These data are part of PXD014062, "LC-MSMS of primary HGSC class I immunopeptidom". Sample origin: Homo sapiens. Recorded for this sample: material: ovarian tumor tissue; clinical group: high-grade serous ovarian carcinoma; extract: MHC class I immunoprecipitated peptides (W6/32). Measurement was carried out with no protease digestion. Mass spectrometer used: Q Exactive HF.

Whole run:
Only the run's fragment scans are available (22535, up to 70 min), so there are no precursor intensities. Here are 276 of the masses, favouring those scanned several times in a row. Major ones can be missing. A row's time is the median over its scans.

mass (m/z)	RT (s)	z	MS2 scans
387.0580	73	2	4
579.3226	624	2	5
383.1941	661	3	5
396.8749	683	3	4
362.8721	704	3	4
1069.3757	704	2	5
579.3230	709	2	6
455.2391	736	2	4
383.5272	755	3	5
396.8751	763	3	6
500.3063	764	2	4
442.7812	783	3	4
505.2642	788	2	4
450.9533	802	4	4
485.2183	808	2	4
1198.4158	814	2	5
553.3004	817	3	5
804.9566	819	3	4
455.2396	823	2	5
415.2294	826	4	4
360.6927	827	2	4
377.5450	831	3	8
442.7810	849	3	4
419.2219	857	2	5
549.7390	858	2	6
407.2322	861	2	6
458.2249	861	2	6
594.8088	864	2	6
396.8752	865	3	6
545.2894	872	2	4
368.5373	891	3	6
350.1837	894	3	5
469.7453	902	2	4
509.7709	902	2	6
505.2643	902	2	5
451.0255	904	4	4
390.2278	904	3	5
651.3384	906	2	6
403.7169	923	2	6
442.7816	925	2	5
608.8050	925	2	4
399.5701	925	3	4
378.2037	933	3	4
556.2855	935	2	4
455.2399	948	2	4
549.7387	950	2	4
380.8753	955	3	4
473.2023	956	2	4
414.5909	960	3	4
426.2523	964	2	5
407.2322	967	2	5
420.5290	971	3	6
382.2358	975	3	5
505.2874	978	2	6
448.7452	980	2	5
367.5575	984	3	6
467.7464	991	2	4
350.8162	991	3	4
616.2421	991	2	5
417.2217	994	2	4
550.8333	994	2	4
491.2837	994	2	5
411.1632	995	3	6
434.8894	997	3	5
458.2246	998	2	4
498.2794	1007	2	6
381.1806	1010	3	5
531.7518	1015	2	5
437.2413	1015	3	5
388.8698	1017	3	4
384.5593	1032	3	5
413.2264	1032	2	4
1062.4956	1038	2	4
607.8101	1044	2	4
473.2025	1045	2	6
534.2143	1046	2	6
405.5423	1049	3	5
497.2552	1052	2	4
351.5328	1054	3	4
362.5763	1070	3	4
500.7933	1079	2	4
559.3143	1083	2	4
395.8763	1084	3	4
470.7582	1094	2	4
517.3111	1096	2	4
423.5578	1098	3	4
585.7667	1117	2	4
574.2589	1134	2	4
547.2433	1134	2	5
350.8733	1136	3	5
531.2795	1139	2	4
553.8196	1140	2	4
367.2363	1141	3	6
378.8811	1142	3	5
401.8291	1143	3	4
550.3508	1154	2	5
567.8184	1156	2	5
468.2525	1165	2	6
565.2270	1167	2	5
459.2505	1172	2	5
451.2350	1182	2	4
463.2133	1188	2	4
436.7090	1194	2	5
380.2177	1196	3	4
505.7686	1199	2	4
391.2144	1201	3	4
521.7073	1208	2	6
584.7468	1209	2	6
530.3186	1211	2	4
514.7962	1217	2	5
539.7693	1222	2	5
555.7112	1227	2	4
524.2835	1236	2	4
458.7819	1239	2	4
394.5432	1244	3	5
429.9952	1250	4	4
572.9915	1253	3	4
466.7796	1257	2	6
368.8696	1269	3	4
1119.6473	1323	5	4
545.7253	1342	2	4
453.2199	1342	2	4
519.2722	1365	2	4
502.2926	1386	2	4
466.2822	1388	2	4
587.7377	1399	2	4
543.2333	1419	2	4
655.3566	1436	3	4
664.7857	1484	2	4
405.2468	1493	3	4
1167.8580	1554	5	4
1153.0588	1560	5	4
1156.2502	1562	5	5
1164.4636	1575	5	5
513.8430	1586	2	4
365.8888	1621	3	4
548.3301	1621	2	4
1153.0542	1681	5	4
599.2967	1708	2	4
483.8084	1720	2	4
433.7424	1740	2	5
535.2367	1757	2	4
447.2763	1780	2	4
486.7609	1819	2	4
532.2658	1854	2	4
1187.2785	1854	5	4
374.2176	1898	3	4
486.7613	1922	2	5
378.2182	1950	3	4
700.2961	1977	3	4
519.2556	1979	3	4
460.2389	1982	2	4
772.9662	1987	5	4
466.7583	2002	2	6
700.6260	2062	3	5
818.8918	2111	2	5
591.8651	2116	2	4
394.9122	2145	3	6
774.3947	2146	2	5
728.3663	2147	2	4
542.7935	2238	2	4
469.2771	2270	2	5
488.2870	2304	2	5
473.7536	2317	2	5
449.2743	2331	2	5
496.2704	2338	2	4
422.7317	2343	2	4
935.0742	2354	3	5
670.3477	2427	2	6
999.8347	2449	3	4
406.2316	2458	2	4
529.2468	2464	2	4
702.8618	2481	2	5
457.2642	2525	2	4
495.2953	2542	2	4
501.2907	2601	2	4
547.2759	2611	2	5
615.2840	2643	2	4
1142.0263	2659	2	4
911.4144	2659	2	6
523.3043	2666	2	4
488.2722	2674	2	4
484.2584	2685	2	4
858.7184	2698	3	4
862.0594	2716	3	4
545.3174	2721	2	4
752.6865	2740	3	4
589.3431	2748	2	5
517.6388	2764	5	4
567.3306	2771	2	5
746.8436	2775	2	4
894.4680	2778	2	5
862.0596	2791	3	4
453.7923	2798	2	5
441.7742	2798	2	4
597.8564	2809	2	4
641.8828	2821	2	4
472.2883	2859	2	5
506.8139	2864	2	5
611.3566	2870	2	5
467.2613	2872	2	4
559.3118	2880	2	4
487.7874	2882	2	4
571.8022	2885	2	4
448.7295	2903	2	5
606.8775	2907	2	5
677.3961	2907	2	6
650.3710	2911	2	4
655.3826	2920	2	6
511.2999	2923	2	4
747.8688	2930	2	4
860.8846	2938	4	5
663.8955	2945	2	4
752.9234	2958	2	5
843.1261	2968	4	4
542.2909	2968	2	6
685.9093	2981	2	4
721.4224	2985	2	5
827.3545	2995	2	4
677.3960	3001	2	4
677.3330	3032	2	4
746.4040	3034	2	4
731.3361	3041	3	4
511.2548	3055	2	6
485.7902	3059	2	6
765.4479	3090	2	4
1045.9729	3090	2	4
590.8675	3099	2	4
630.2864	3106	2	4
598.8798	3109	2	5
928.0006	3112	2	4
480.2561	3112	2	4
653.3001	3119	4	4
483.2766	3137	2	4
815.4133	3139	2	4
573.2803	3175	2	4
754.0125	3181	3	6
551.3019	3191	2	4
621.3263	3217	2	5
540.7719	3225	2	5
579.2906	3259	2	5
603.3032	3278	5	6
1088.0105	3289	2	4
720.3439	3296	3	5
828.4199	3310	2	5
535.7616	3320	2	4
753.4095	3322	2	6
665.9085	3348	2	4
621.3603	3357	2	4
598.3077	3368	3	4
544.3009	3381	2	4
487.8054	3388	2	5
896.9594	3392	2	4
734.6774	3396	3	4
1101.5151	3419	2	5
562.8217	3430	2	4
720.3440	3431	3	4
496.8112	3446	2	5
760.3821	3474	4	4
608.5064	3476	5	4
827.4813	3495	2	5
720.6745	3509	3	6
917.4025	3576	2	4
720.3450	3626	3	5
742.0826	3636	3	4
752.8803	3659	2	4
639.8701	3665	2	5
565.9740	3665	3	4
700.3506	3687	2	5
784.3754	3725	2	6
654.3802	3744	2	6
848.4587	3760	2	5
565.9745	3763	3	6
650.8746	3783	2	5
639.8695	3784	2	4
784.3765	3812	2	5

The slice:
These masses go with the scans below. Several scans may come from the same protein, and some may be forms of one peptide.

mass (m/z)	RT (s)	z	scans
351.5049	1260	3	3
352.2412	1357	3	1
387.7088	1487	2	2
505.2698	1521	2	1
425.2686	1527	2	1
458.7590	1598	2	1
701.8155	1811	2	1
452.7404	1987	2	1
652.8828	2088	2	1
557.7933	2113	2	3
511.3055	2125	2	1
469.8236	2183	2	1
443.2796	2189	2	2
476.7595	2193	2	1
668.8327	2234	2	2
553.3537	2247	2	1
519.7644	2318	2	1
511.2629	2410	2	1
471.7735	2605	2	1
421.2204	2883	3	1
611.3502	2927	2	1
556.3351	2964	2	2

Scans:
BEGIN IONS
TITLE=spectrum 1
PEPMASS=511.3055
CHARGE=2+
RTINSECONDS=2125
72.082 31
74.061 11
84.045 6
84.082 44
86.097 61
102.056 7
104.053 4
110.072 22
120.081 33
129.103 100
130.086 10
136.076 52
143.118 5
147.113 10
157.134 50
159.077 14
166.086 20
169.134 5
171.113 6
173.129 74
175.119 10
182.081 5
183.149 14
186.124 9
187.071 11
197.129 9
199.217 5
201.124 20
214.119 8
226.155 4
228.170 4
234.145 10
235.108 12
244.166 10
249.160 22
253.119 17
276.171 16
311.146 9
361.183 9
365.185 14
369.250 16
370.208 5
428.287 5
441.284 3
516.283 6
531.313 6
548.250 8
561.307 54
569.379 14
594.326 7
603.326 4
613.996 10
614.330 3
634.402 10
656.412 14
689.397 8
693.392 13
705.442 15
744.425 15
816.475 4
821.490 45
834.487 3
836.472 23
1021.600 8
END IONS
Interpreted peaks:
72.082	imm V
74.061	a1
84.082	imm K-NH3
120.081	imm F
166.086	y1
173.129	a2
201.124	b2
235.108	y2-H2O
253.119	y2
428.287	b4
441.284	int VKNV
594.326	y5
693.392	y6
821.490	y7
1021.600	p
Potential peptides:
  TVKVKNVSF (high, 99%)

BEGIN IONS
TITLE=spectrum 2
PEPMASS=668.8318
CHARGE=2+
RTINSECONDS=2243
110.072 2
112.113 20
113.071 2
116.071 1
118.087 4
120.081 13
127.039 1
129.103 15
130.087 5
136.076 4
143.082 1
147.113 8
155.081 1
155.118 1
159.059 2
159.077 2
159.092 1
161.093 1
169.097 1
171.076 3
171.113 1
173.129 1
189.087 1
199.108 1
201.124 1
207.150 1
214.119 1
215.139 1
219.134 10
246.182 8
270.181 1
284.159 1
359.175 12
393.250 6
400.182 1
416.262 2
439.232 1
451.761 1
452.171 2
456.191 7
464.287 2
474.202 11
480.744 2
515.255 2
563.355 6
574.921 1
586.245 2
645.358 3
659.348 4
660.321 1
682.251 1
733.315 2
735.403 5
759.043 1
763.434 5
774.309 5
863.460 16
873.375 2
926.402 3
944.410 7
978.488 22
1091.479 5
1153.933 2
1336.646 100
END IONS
Interpreted peaks:
120.081	imm F
129.103	y1-H2O
130.087	y1-NH3
147.113	y1
246.182	y2
393.250	y3
464.287	y4
563.355	y5
660.321	p-NH3^2
735.403	y7
774.309	b8
873.375	b9
926.402	b10-H2O
944.410	b10
1091.479	b11
Potential peptides:
  CLAENAGDVAFVK (high, 99%)

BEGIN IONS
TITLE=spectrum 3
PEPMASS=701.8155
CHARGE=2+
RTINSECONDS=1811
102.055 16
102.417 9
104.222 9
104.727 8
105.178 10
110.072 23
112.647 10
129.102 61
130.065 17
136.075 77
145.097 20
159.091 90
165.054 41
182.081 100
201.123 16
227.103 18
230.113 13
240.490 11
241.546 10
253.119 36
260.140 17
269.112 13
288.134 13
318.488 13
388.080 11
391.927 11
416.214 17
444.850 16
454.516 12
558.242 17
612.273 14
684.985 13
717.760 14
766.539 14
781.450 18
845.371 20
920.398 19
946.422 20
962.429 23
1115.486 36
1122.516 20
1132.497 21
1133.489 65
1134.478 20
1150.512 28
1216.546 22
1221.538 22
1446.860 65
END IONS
Interpreted peaks:
102.055	imm E
136.075	imm Y
159.091	imm W
182.081	y1
253.119	y2
260.140	a2
288.134	b2
558.242	y11^2
962.429	b9
1115.486	y11
1122.516	a11
1132.497	b11-H2O
1133.489	b11-NH3
1150.512	b11
1216.546	y12
1221.538	b12
Potential peptides:
  WTESRSAGSSTAY (fairly high, 90%)

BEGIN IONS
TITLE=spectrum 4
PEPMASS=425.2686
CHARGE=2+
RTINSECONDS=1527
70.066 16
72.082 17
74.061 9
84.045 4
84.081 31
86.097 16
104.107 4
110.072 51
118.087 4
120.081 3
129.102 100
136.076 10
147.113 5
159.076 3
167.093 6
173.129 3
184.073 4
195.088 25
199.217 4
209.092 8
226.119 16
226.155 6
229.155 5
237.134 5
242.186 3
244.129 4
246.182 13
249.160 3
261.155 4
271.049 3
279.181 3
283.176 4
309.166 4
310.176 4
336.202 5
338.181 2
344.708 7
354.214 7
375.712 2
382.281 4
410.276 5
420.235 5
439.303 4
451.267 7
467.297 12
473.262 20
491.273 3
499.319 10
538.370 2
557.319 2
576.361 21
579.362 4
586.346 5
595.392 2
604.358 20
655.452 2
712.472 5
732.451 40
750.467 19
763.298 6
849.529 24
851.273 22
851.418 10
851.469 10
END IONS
Interpreted peaks:
70.066	imm P
72.082	imm V
84.081	imm K-NH3
86.097	imm L/I
110.072	imm H
118.087	y1
167.093	a2
195.088	b2
229.155	y2-NH3
237.134	b5-H2O^2
246.182	y2
283.176	int GPK
354.214	int GPKA
410.276	int PKAL
420.235	b4
473.262	b5-H2O
491.273	b5
538.370	int PKALK
576.361	a6
586.346	b6-H2O
604.358	b6
655.452	y6
712.472	y7
732.451	b7
849.529	p
Potential peptides:
  HGPKALKV (fairly high, 95%)

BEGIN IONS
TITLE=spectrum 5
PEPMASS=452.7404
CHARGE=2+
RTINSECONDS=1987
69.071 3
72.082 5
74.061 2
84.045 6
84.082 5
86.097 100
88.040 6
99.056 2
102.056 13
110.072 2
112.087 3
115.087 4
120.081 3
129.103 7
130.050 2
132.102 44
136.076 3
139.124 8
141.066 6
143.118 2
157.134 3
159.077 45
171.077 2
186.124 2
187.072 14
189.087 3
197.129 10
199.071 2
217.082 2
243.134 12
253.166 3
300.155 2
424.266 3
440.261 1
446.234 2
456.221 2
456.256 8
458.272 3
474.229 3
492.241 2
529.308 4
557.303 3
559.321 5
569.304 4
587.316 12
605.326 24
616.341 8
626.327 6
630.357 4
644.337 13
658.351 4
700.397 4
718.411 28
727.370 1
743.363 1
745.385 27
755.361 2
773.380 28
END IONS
Interpreted peaks:
74.061	imm T
84.045	imm E-H2O
86.097	imm L/I
88.040	a1
102.056	imm E
112.087	imm R-NH3
132.102	y1
159.077	a2
171.077	int TS-H2O
187.072	b2
189.087	int TS
199.071	int SE-H2O
217.082	int SE
243.134	y2-H2O
300.155	b3
456.256	b4
458.272	int IRTS
474.229	int RTSE
529.308	a5
557.303	b5
587.316	y5-H2O
605.326	y5
616.341	a6
626.327	b6-H2O
644.337	b6
700.397	y6-H2O
718.411	y6
745.385	a7
773.380	b7
Potential peptides:
  DAIRTSEI (fairly high, 95%)

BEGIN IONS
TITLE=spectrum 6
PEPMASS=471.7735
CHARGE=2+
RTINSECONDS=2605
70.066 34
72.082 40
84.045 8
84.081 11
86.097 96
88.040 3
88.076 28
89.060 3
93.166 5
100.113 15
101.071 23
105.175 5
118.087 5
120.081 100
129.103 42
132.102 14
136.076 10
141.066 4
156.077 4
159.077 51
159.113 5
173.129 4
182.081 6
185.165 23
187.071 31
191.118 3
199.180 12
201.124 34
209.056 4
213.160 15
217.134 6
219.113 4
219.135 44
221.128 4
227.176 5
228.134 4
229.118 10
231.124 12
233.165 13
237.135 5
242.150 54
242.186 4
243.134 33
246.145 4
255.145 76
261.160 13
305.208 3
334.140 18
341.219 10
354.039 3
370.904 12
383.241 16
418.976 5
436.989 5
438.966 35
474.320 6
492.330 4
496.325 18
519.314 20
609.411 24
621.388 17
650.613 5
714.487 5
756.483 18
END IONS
Interpreted peaks:
72.082	imm V
84.081	imm K-NH3
86.097	imm L/I
88.040	a1
118.087	y1
120.081	imm F
159.077	a2
187.071	b2
191.118	int AF-CO
199.180	int LL-CO
219.113	int AF
227.176	int LL
233.165	int FL-CO
237.135	y2-H2O
242.186	int LK
255.145	y2
261.160	int FL
305.208	y5^2
334.140	b3
383.241	y3
492.330	int LLKH
496.325	y4
609.411	y5
756.483	y6
Potential peptides:
  DAFLLKHV (high, 99%)

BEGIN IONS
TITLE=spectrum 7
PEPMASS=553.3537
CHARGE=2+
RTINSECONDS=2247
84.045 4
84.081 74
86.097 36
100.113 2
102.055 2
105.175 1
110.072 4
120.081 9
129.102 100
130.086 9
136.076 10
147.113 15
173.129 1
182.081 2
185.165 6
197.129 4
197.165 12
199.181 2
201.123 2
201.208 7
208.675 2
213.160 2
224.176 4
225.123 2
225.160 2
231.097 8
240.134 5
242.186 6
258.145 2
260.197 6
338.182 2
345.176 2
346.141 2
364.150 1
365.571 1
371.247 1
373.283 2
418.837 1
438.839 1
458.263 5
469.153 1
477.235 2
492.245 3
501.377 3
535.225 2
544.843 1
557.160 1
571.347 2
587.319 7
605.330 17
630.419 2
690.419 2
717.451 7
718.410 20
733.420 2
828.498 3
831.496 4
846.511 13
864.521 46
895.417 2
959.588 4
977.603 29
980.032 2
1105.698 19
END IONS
Interpreted peaks:
84.045	imm E-H2O
84.081	imm K-NH3
86.097	imm L/I
102.055	imm E
120.081	imm F
129.102	y1-H2O
130.086	y1-NH3
147.113	y1
224.176	b2-H2O
225.160	b2-NH3
240.134	int EK-H2O
242.186	b2
258.145	int EK
260.197	y2
345.176	int SEK
346.141	int FSE-H2O
364.150	int FSE
371.247	b3-H2O
373.283	y3
458.263	int SEKL
477.235	int LFSE
492.245	int FSEK
501.377	y4
544.843	p-NH3^2
587.319	b5-H2O
605.330	b5
630.419	y5
717.451	y6
733.420	b6
828.498	b7-H2O
846.511	b7
864.521	y7
959.588	b8
977.603	y8
1105.698	p
Potential peptides:
  KLFSEKLLK (high, 99%)

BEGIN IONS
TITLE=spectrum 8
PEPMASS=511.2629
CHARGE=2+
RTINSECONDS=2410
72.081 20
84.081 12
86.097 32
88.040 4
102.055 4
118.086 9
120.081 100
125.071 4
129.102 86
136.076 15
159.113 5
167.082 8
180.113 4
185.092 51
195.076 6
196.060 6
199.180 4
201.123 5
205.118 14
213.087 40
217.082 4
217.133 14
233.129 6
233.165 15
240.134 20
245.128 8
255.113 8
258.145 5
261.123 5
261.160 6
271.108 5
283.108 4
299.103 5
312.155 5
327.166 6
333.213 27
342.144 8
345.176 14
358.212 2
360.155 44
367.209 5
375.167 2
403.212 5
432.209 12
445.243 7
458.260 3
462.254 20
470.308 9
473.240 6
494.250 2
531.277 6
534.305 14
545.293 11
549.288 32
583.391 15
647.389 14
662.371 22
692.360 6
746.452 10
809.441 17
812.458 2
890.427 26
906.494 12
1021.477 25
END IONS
Interpreted peaks:
72.081	imm V
84.081	imm K-NH3
86.097	imm L/I
88.040	a1
102.055	imm E
118.086	y1
120.081	imm F
185.092	a2
195.076	b2-H2O
201.123	int LS
205.118	y2
213.087	b2
217.082	int SE
217.133	int PF-CO
233.165	int FL-CO
240.134	int EK-H2O
245.128	int PF
258.145	int EK
261.160	int FL
327.166	int SEK-H2O
333.213	y3
342.144	b3-H2O
345.176	int SEK
358.212	int PFL
360.155	b3
432.209	int SEKS
445.243	a4
458.260	int LSEK
462.254	y4
473.240	b4
531.277	y5-H2O
549.288	y5
662.371	y6
809.441	y7
906.494	y8
Potential peptides:
  DPFLSEKSV (high, 99%)

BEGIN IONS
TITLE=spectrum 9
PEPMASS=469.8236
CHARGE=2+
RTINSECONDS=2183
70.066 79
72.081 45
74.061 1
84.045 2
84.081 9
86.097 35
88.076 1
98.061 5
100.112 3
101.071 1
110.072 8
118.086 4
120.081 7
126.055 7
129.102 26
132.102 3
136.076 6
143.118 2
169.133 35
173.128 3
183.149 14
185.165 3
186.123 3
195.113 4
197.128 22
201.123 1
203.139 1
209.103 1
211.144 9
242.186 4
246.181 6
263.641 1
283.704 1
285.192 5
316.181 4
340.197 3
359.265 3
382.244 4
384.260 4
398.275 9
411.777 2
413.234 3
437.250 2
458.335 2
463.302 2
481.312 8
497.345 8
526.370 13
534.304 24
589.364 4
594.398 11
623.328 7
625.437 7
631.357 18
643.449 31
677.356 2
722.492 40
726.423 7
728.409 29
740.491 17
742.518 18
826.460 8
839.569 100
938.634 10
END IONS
Interpreted peaks:
70.066	imm P
72.081	imm V
84.081	imm K-NH3
86.097	imm L/I
118.086	y1
169.133	a2
186.123	int GK
197.128	b2
242.186	int LK
246.181	y2
285.192	int VGK
359.265	y3
382.244	int PVGK
384.260	int VGKV
398.275	int GKVL
411.777	y8-NH3^2
458.335	y4
463.302	b5-H2O
481.312	b5
594.398	int PVGKVL
643.449	y6
742.518	y7
839.569	y8
938.634	p
Potential peptides:
  VPVGKVLKV (high, 99%)
Apparently also in the isolation window: LPPPPPHAL [z=2] - y1 132.102, y2 203.139, b2 211.144, y3 340.197, y4 437.250, y5 534.304, y6 631.357, y7 728.409

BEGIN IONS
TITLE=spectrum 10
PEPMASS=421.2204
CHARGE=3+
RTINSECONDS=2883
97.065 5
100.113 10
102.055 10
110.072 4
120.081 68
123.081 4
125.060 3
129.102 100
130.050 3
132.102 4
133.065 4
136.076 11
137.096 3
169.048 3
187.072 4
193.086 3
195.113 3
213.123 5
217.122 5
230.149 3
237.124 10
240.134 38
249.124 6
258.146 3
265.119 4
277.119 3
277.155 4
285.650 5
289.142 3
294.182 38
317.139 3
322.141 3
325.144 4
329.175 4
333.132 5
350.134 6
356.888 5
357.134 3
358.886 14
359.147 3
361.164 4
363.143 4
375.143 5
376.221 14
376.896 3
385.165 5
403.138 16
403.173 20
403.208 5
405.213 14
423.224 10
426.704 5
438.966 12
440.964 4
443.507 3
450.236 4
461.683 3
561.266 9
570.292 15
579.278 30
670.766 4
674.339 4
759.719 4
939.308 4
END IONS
Interpreted peaks:
102.055	imm E
120.081	imm F
136.076	imm Y
213.123	b2-NH3
230.149	b2
277.155	y2-NH3
285.650	y4^2
294.182	y2
322.141	int TYG
350.134	int YGE
405.213	y3-H2O
423.224	y3
450.236	b4
561.266	b5-H2O
570.292	y4
579.278	b5
Potential peptides:
  KTYGEIFEKF (high, 99%)

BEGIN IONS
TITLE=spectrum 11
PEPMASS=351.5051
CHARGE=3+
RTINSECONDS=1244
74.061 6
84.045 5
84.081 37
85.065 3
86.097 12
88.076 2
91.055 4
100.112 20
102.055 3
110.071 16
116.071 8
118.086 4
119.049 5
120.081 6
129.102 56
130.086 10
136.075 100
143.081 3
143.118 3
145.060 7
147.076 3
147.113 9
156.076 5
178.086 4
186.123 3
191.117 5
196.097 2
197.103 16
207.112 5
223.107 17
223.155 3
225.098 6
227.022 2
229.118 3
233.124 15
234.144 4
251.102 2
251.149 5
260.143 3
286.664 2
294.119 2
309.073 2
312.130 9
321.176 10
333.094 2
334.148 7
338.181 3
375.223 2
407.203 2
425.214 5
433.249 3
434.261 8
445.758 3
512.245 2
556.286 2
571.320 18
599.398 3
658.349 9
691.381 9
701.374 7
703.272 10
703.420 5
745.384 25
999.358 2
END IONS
Interpreted peaks:
74.061	y1^2
84.081	imm K-NH3
86.097	imm L/I
110.071	imm H
129.102	y1-H2O
130.086	y1-NH3
136.075	imm Y
145.060	b2
147.113	y1
197.103	int SH-CO
223.107	int SY-CO
223.155	int HI-CO
225.098	int SH
234.144	y2
251.102	int SY
251.149	int HI
294.119	int SSH-H2O
312.130	int SSH
321.176	y3
338.181	int SHI
425.214	int SSHI
434.261	y4
571.320	y5
658.349	y6
745.384	y7
Potential peptides:
  GSYSSHISSK (high, 99%)

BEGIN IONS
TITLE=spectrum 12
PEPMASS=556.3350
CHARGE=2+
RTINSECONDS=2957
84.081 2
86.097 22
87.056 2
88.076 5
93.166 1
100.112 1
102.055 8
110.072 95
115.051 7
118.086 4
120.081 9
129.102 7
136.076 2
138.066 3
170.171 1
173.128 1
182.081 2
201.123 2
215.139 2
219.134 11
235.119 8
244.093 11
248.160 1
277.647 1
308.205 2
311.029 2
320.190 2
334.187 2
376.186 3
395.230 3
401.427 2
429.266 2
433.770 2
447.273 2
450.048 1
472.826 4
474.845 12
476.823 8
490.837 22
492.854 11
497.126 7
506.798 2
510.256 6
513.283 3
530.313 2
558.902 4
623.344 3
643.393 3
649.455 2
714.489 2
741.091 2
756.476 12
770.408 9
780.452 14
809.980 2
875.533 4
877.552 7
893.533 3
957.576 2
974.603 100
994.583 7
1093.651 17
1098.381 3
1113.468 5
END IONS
Interpreted peaks:
86.097	imm L/I
110.072	imm H
118.086	y1
136.076	imm Y
201.123	y2-H2O
215.139	int LT
219.134	y2
235.119	b2
277.647	b4^2
334.187	b5^2
447.273	b7^2
530.313	int PYRL
643.393	int PYRLI
714.489	y6
756.476	int PYRLIL
780.452	b6
875.533	b7-H2O
877.552	y7
893.533	b7
957.576	y8-NH3
974.603	y8
994.583	b8
Potential peptides:
  HPYRLILTV (high, 99%)
Apparently also in the isolation window: GGEVFIDFTK [z=2] - b2 115.051, b3 244.093, y2 248.160, y3 395.230, y4 510.256, y5 623.344, y6 770.408

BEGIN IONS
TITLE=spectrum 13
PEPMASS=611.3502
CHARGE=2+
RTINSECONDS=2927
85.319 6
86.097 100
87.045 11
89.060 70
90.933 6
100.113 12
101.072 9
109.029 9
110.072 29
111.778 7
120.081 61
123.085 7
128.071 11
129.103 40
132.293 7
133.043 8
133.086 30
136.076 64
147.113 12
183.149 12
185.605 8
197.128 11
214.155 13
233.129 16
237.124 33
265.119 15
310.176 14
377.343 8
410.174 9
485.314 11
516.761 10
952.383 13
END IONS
Interpreted peaks: nothing assigned
Potential peptides: not identified

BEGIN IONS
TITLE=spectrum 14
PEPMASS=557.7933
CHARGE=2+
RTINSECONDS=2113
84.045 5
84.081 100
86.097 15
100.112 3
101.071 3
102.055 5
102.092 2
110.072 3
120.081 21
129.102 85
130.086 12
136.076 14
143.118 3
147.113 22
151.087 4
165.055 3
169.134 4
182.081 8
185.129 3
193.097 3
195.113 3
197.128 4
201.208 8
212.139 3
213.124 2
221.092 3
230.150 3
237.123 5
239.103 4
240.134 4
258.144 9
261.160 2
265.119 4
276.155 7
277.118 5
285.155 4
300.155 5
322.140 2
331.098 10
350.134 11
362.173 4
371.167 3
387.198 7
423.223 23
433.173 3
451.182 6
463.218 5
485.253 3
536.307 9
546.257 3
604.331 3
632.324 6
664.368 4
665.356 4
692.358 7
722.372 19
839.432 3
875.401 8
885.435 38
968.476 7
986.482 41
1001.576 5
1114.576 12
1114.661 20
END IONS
Against scan 10, this peptide measures about 147.07 Da lighter. Shared peaks include that scan's b2. Moved by the same mass: scan 10's y2 to 147.113 (y1 here), y3 to 276.155 (y2 here), y4 to 423.223 (y3 here).
Interpreted peaks:
84.045	imm E-H2O
84.081	imm K-NH3
86.097	imm L/I
102.055	imm E
120.081	imm F
129.102	y1-H2O
130.086	y1-NH3
136.076	imm Y
147.113	y1
212.139	b2-H2O
213.124	b2-NH3
230.150	b2
258.144	y2-H2O
276.155	y2
300.155	int GEI
322.140	int TYG
350.134	int YGE
423.223	y3
451.182	int TYGE
463.218	int YGEI
536.307	y4
664.368	a6
665.356	y5
692.358	b6
722.372	y6
839.432	b7
885.435	y7
968.476	b8
986.482	y8
1114.576	p
Potential peptides:
  KTYGEIFEK (high, 99%)

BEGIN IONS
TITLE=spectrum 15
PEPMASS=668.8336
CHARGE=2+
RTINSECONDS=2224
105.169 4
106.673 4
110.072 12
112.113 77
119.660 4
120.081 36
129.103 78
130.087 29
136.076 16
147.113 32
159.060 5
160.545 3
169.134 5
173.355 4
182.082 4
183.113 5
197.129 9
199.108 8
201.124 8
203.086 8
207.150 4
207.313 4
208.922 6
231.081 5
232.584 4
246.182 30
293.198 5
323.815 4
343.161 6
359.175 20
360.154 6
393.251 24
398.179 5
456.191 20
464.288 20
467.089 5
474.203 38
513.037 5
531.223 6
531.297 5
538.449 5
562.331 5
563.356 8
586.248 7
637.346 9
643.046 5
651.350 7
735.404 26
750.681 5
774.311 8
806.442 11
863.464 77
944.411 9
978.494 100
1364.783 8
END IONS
The same precursor as scan 2 and at about the same time. Shared peaks include scan 2's b8, b10, y1, y2, y3, y4, y5 and y7.
Interpreted peaks:
120.081	imm F
129.103	y1-H2O
130.087	y1-NH3
147.113	y1
246.182	y2
343.161	int AGDV
393.251	y3
464.288	y4
531.223	b5
563.356	y5
735.404	y7
774.311	b8
806.442	y8
944.411	b10
Potential peptides:
  CLAENAGDVAFVK (high, 99%)

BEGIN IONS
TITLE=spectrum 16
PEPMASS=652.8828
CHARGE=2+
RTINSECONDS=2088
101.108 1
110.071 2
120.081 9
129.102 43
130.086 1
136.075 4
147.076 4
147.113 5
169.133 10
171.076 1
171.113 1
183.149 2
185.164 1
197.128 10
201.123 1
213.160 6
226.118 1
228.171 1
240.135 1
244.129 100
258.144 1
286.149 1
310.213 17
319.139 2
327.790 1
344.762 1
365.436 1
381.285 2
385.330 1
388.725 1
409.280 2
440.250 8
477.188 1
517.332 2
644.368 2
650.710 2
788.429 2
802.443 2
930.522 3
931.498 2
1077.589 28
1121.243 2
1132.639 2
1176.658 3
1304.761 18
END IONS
Interpreted peaks:
101.108	a1
120.081	imm F
129.102	y1-H2O
130.086	y1-NH3
147.113	y1
228.171	b2
258.144	y2-H2O
517.332	y4
644.368	p-NH3^2
788.429	b7
930.522	y8
1077.589	y9
1176.658	y10
1304.761	p
Potential peptides:
  KVFGNEIKLEK (high, 99%)

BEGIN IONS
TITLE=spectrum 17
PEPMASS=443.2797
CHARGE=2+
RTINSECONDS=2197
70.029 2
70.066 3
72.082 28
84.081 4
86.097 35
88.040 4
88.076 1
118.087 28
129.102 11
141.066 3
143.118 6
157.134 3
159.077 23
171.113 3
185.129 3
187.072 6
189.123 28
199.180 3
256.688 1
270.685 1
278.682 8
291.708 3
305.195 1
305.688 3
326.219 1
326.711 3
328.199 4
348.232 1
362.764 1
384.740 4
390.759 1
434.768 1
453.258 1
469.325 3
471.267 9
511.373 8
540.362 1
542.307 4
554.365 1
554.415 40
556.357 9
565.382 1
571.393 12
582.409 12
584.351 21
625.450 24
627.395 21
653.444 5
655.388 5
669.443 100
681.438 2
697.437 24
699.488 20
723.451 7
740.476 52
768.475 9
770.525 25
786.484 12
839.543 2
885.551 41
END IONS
Interpreted peaks:
72.082	imm V
84.081	imm K-NH3
86.097	imm L/I
88.040	a1
118.087	y1
159.077	a2
171.113	y2-H2O
187.072	b2
189.123	y2
384.740	b7^2
434.768	p-NH3^2
453.258	b4-H2O
469.325	int AKRL
471.267	b4
511.373	int KRLI
554.365	y5-NH3
556.357	a5
571.393	y5
584.351	b5
669.443	a6
697.437	b6
699.488	y6
740.476	a7
768.475	b7
770.525	y7
885.551	p
Potential peptides:
  DAKRLIAV (high, 99%)

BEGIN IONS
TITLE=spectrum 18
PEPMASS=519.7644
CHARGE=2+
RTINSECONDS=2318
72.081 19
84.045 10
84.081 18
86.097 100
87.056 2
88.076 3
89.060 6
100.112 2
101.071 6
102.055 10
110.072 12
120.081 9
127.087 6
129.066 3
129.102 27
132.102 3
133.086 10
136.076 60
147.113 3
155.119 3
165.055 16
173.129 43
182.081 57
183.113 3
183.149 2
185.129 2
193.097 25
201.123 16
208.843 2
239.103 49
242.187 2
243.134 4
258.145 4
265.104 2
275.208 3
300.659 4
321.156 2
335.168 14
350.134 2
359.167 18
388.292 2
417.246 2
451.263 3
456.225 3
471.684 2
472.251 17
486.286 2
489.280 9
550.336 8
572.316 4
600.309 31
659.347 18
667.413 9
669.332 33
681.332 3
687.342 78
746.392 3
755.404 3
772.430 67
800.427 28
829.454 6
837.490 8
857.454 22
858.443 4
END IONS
Interpreted peaks:
84.045	imm Q-NH3
86.097	imm L/I
101.071	imm Q
136.076	imm Y
173.129	int SL-CO
182.081	y1
183.113	int SL-H2O
201.123	int SL
239.103	y2
258.145	int SLG
300.659	b5^2
335.168	b6-H2O^2
359.167	b3
472.251	b4
572.316	a5
600.309	b5
659.347	a6
669.332	b6-H2O
687.342	b6
772.430	a7
800.427	b7
829.454	a8
857.454	b8
Potential peptides:
  RSDLQSLGY (high, 99%)

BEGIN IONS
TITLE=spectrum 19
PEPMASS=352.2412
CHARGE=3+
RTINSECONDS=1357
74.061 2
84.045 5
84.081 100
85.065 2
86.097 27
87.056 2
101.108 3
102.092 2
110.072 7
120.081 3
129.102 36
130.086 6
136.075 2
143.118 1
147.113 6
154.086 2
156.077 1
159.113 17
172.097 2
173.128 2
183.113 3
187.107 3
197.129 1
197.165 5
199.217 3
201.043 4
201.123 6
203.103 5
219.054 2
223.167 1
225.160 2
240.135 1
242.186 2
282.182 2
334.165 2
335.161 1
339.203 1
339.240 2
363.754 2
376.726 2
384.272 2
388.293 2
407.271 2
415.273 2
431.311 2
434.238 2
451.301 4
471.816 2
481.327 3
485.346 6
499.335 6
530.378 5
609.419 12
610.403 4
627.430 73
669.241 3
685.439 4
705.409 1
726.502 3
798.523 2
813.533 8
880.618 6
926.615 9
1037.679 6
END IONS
Interpreted peaks:
74.061	y1^2
84.081	imm K-NH3
86.097	imm L/I
101.108	a1
129.102	y1-H2O
130.086	y1-NH3
147.113	y1
225.160	b2-NH3
242.186	b2
363.754	y6^2
384.272	int VRK
407.271	y7^2
431.311	y3
481.327	int PVRK
530.378	y4
610.403	y5-NH3
627.430	y5
726.502	y6
813.533	y7
926.615	y8
Potential peptides:
  KLSVPVRKK (high, 99%)

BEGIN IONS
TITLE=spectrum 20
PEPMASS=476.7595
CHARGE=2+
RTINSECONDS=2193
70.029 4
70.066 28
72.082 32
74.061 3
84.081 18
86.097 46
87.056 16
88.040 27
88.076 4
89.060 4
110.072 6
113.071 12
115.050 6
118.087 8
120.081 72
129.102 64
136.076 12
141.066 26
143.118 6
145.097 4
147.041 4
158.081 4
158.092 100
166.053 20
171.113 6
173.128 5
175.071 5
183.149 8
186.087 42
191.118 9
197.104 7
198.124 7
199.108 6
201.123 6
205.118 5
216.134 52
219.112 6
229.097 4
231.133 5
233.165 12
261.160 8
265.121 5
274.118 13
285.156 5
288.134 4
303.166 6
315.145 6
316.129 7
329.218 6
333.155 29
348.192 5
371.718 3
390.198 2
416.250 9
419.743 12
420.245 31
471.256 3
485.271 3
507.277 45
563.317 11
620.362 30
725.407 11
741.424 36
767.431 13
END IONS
Interpreted peaks:
72.082	imm V
84.081	imm K-NH3
86.097	imm L/I
87.056	a1
118.087	y1
120.081	imm F
158.092	a2
173.128	int LS-CO
175.071	int SS
186.087	b2
191.118	int AF-CO
198.124	int SK-H2O
201.123	int LS
205.118	y2
216.134	int SK
219.112	int AF
233.165	int FL-CO
261.160	int FL
285.156	int SKS-H2O
303.166	int SKS
315.145	b3-H2O
316.129	b3-NH3
329.218	int LSK
333.155	b3
348.192	int FLS
390.198	int SKSS
416.250	int LSKS
420.245	y4
507.277	y5
620.362	y6
767.431	y7
Potential peptides:
  NAFLSKSSV (high, 99%)

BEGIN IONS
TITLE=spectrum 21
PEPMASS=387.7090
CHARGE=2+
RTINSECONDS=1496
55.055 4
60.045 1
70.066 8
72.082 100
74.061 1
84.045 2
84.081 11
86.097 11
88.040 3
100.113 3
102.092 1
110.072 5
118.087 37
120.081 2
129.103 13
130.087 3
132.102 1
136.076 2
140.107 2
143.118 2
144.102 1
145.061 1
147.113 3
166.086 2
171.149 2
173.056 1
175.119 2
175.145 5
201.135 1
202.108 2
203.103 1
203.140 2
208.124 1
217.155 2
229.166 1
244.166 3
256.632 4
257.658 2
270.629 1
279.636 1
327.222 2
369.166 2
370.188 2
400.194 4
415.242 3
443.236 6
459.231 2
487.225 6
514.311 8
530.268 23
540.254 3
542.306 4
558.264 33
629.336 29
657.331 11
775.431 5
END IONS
Interpreted peaks:
60.045	imm S
72.082	imm V
88.040	a1
118.087	y1
145.061	a2
173.056	b2
217.155	y2
270.629	b6-H2O^2
279.636	b6^2
400.194	b4
459.231	a5
487.225	b5
530.268	a6
540.254	b6-H2O
558.264	b6
629.336	a7
657.331	b7
Potential peptides:
  DGARSAVV (fairly high, 90%)
  RDQSAVV (very low, 10%)

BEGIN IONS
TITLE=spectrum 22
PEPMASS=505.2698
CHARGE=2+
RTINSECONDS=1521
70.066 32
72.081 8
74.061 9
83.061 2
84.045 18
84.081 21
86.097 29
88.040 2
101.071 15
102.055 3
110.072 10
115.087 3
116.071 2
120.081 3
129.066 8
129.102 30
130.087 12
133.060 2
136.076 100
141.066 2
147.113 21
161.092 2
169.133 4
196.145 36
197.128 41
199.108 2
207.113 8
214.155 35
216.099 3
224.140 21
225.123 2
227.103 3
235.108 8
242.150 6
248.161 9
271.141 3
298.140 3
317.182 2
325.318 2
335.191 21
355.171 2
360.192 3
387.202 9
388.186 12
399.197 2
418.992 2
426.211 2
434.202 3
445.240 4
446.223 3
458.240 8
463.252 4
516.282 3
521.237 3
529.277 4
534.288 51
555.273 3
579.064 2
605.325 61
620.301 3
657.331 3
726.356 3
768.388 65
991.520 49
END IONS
Interpreted peaks:
74.061	imm T
84.045	imm Q-NH3
84.081	imm K-NH3
86.097	imm L/I
101.071	a1
129.102	y1-H2O
130.087	y1-NH3
136.076	imm Y
147.113	y1
207.113	int YA-CO
214.155	a2
216.099	int QS
224.140	b2-H2O
225.123	b2-NH3
235.108	int YA
242.150	b2
248.161	y2
271.141	int AAQ
317.182	y3-H2O
335.191	y3
387.202	b3-H2O
388.186	b3-NH3
434.202	int YAAQ
445.240	y4-H2O
446.223	y4-NH3
458.240	b4-H2O
463.252	y4
516.282	y5-H2O
529.277	b5-H2O
534.288	y5
605.325	y6
657.331	b6-H2O
768.388	y7
Potential peptides:
  QLYAAQSTK (high, 99%)

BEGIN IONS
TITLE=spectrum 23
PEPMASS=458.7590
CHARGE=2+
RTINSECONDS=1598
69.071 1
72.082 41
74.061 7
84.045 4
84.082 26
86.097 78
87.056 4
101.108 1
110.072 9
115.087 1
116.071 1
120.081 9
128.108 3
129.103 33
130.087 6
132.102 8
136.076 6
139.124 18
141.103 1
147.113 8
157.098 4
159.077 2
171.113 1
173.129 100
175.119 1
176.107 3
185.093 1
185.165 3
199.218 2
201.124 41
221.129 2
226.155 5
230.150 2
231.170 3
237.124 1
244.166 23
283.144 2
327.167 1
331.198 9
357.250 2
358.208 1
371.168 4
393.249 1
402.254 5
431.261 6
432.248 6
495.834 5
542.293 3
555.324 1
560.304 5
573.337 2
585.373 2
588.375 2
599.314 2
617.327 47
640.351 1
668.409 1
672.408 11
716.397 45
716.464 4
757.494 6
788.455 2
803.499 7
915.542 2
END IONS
Interpreted peaks:
72.082	imm V
74.061	imm T
84.045	imm Q-NH3
84.082	imm K-NH3
86.097	imm L/I
101.108	imm K
129.103	y1-H2O
130.087	y1-NH3
147.113	y1
157.098	int VG
173.129	a2
185.093	int SP
201.124	b2
226.155	y2-H2O
244.166	y2
331.198	y3
432.248	y4
542.293	y5-H2O
560.304	y5
599.314	y6-H2O
617.327	y6
716.397	y7
Potential peptides:
  SLVGQTSPK (high, 99%)

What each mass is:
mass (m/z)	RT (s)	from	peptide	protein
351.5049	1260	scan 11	GSYSSHISSK	ZEB1 (or a close relative)
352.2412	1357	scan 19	KLSVPVRKK	ATRX
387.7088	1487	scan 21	DGARSAVV	CLPTM1
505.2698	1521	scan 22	QLYAAQSTK	CLPTM1
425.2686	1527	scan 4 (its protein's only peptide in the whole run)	HGPKALKV	CLUH (rests on one peptide)
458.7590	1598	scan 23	SLVGQTSPK	NOP58
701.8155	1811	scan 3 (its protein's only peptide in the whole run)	WTESRSAGSSTAY	ARRDC2 (rests on one peptide)
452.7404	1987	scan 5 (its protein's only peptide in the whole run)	DAIRTSEI	C1orf43 (rests on one peptide)
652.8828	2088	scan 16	KVFGNEIKLEK	NCL
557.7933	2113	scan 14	KTYGEIFEK	NDUFC2
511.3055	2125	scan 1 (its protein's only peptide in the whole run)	TVKVKNVSF	PPP1R3C (rests on one peptide)
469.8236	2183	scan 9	VPVGKVLKV	UBR5
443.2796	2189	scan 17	DAKRLIAV	RNF213
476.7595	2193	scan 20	NAFLSKSSV	RNF213
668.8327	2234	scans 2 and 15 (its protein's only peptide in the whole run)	CLAENAGDVAFVK	LTF (rests on one peptide)
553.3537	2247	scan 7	KLFSEKLLK	ACOX1
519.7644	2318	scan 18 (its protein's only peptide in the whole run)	RSDLQSLGY	VRK3 (rests on one peptide)
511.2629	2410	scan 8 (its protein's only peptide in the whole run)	DPFLSEKSV	CREB3L2 (rests on one peptide)
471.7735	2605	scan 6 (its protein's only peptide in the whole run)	DAFLLKHV	LARP6 (rests on one peptide)
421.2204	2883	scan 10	KTYGEIFEKF	NDUFC2
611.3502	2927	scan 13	unassigned	-
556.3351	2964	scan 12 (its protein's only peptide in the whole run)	HPYRLILTV	TYK2 (rests on one peptide)

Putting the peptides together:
- Scans 10 and 14: 2 peptides of NADH dehydrogenase [ubiquinone] 1 subunit C2 (NDUFC2, O95298). These scans cover residues 106-115 of its 119 residues.
- Scans 17 and 20: 2 peptides of E3 ubiquitin-protein ligase RNF213 (RNF213, Q63HN8). These scans cover residues 1077-1084 and 2663-2671 of its 5207 residues.
- Scans 21 and 22: 2 peptides of Putative lipid scramblase CLPTM1 (CLPTM1, O96005). These scans cover residues 8-15 and 316-324 of its 669 residues.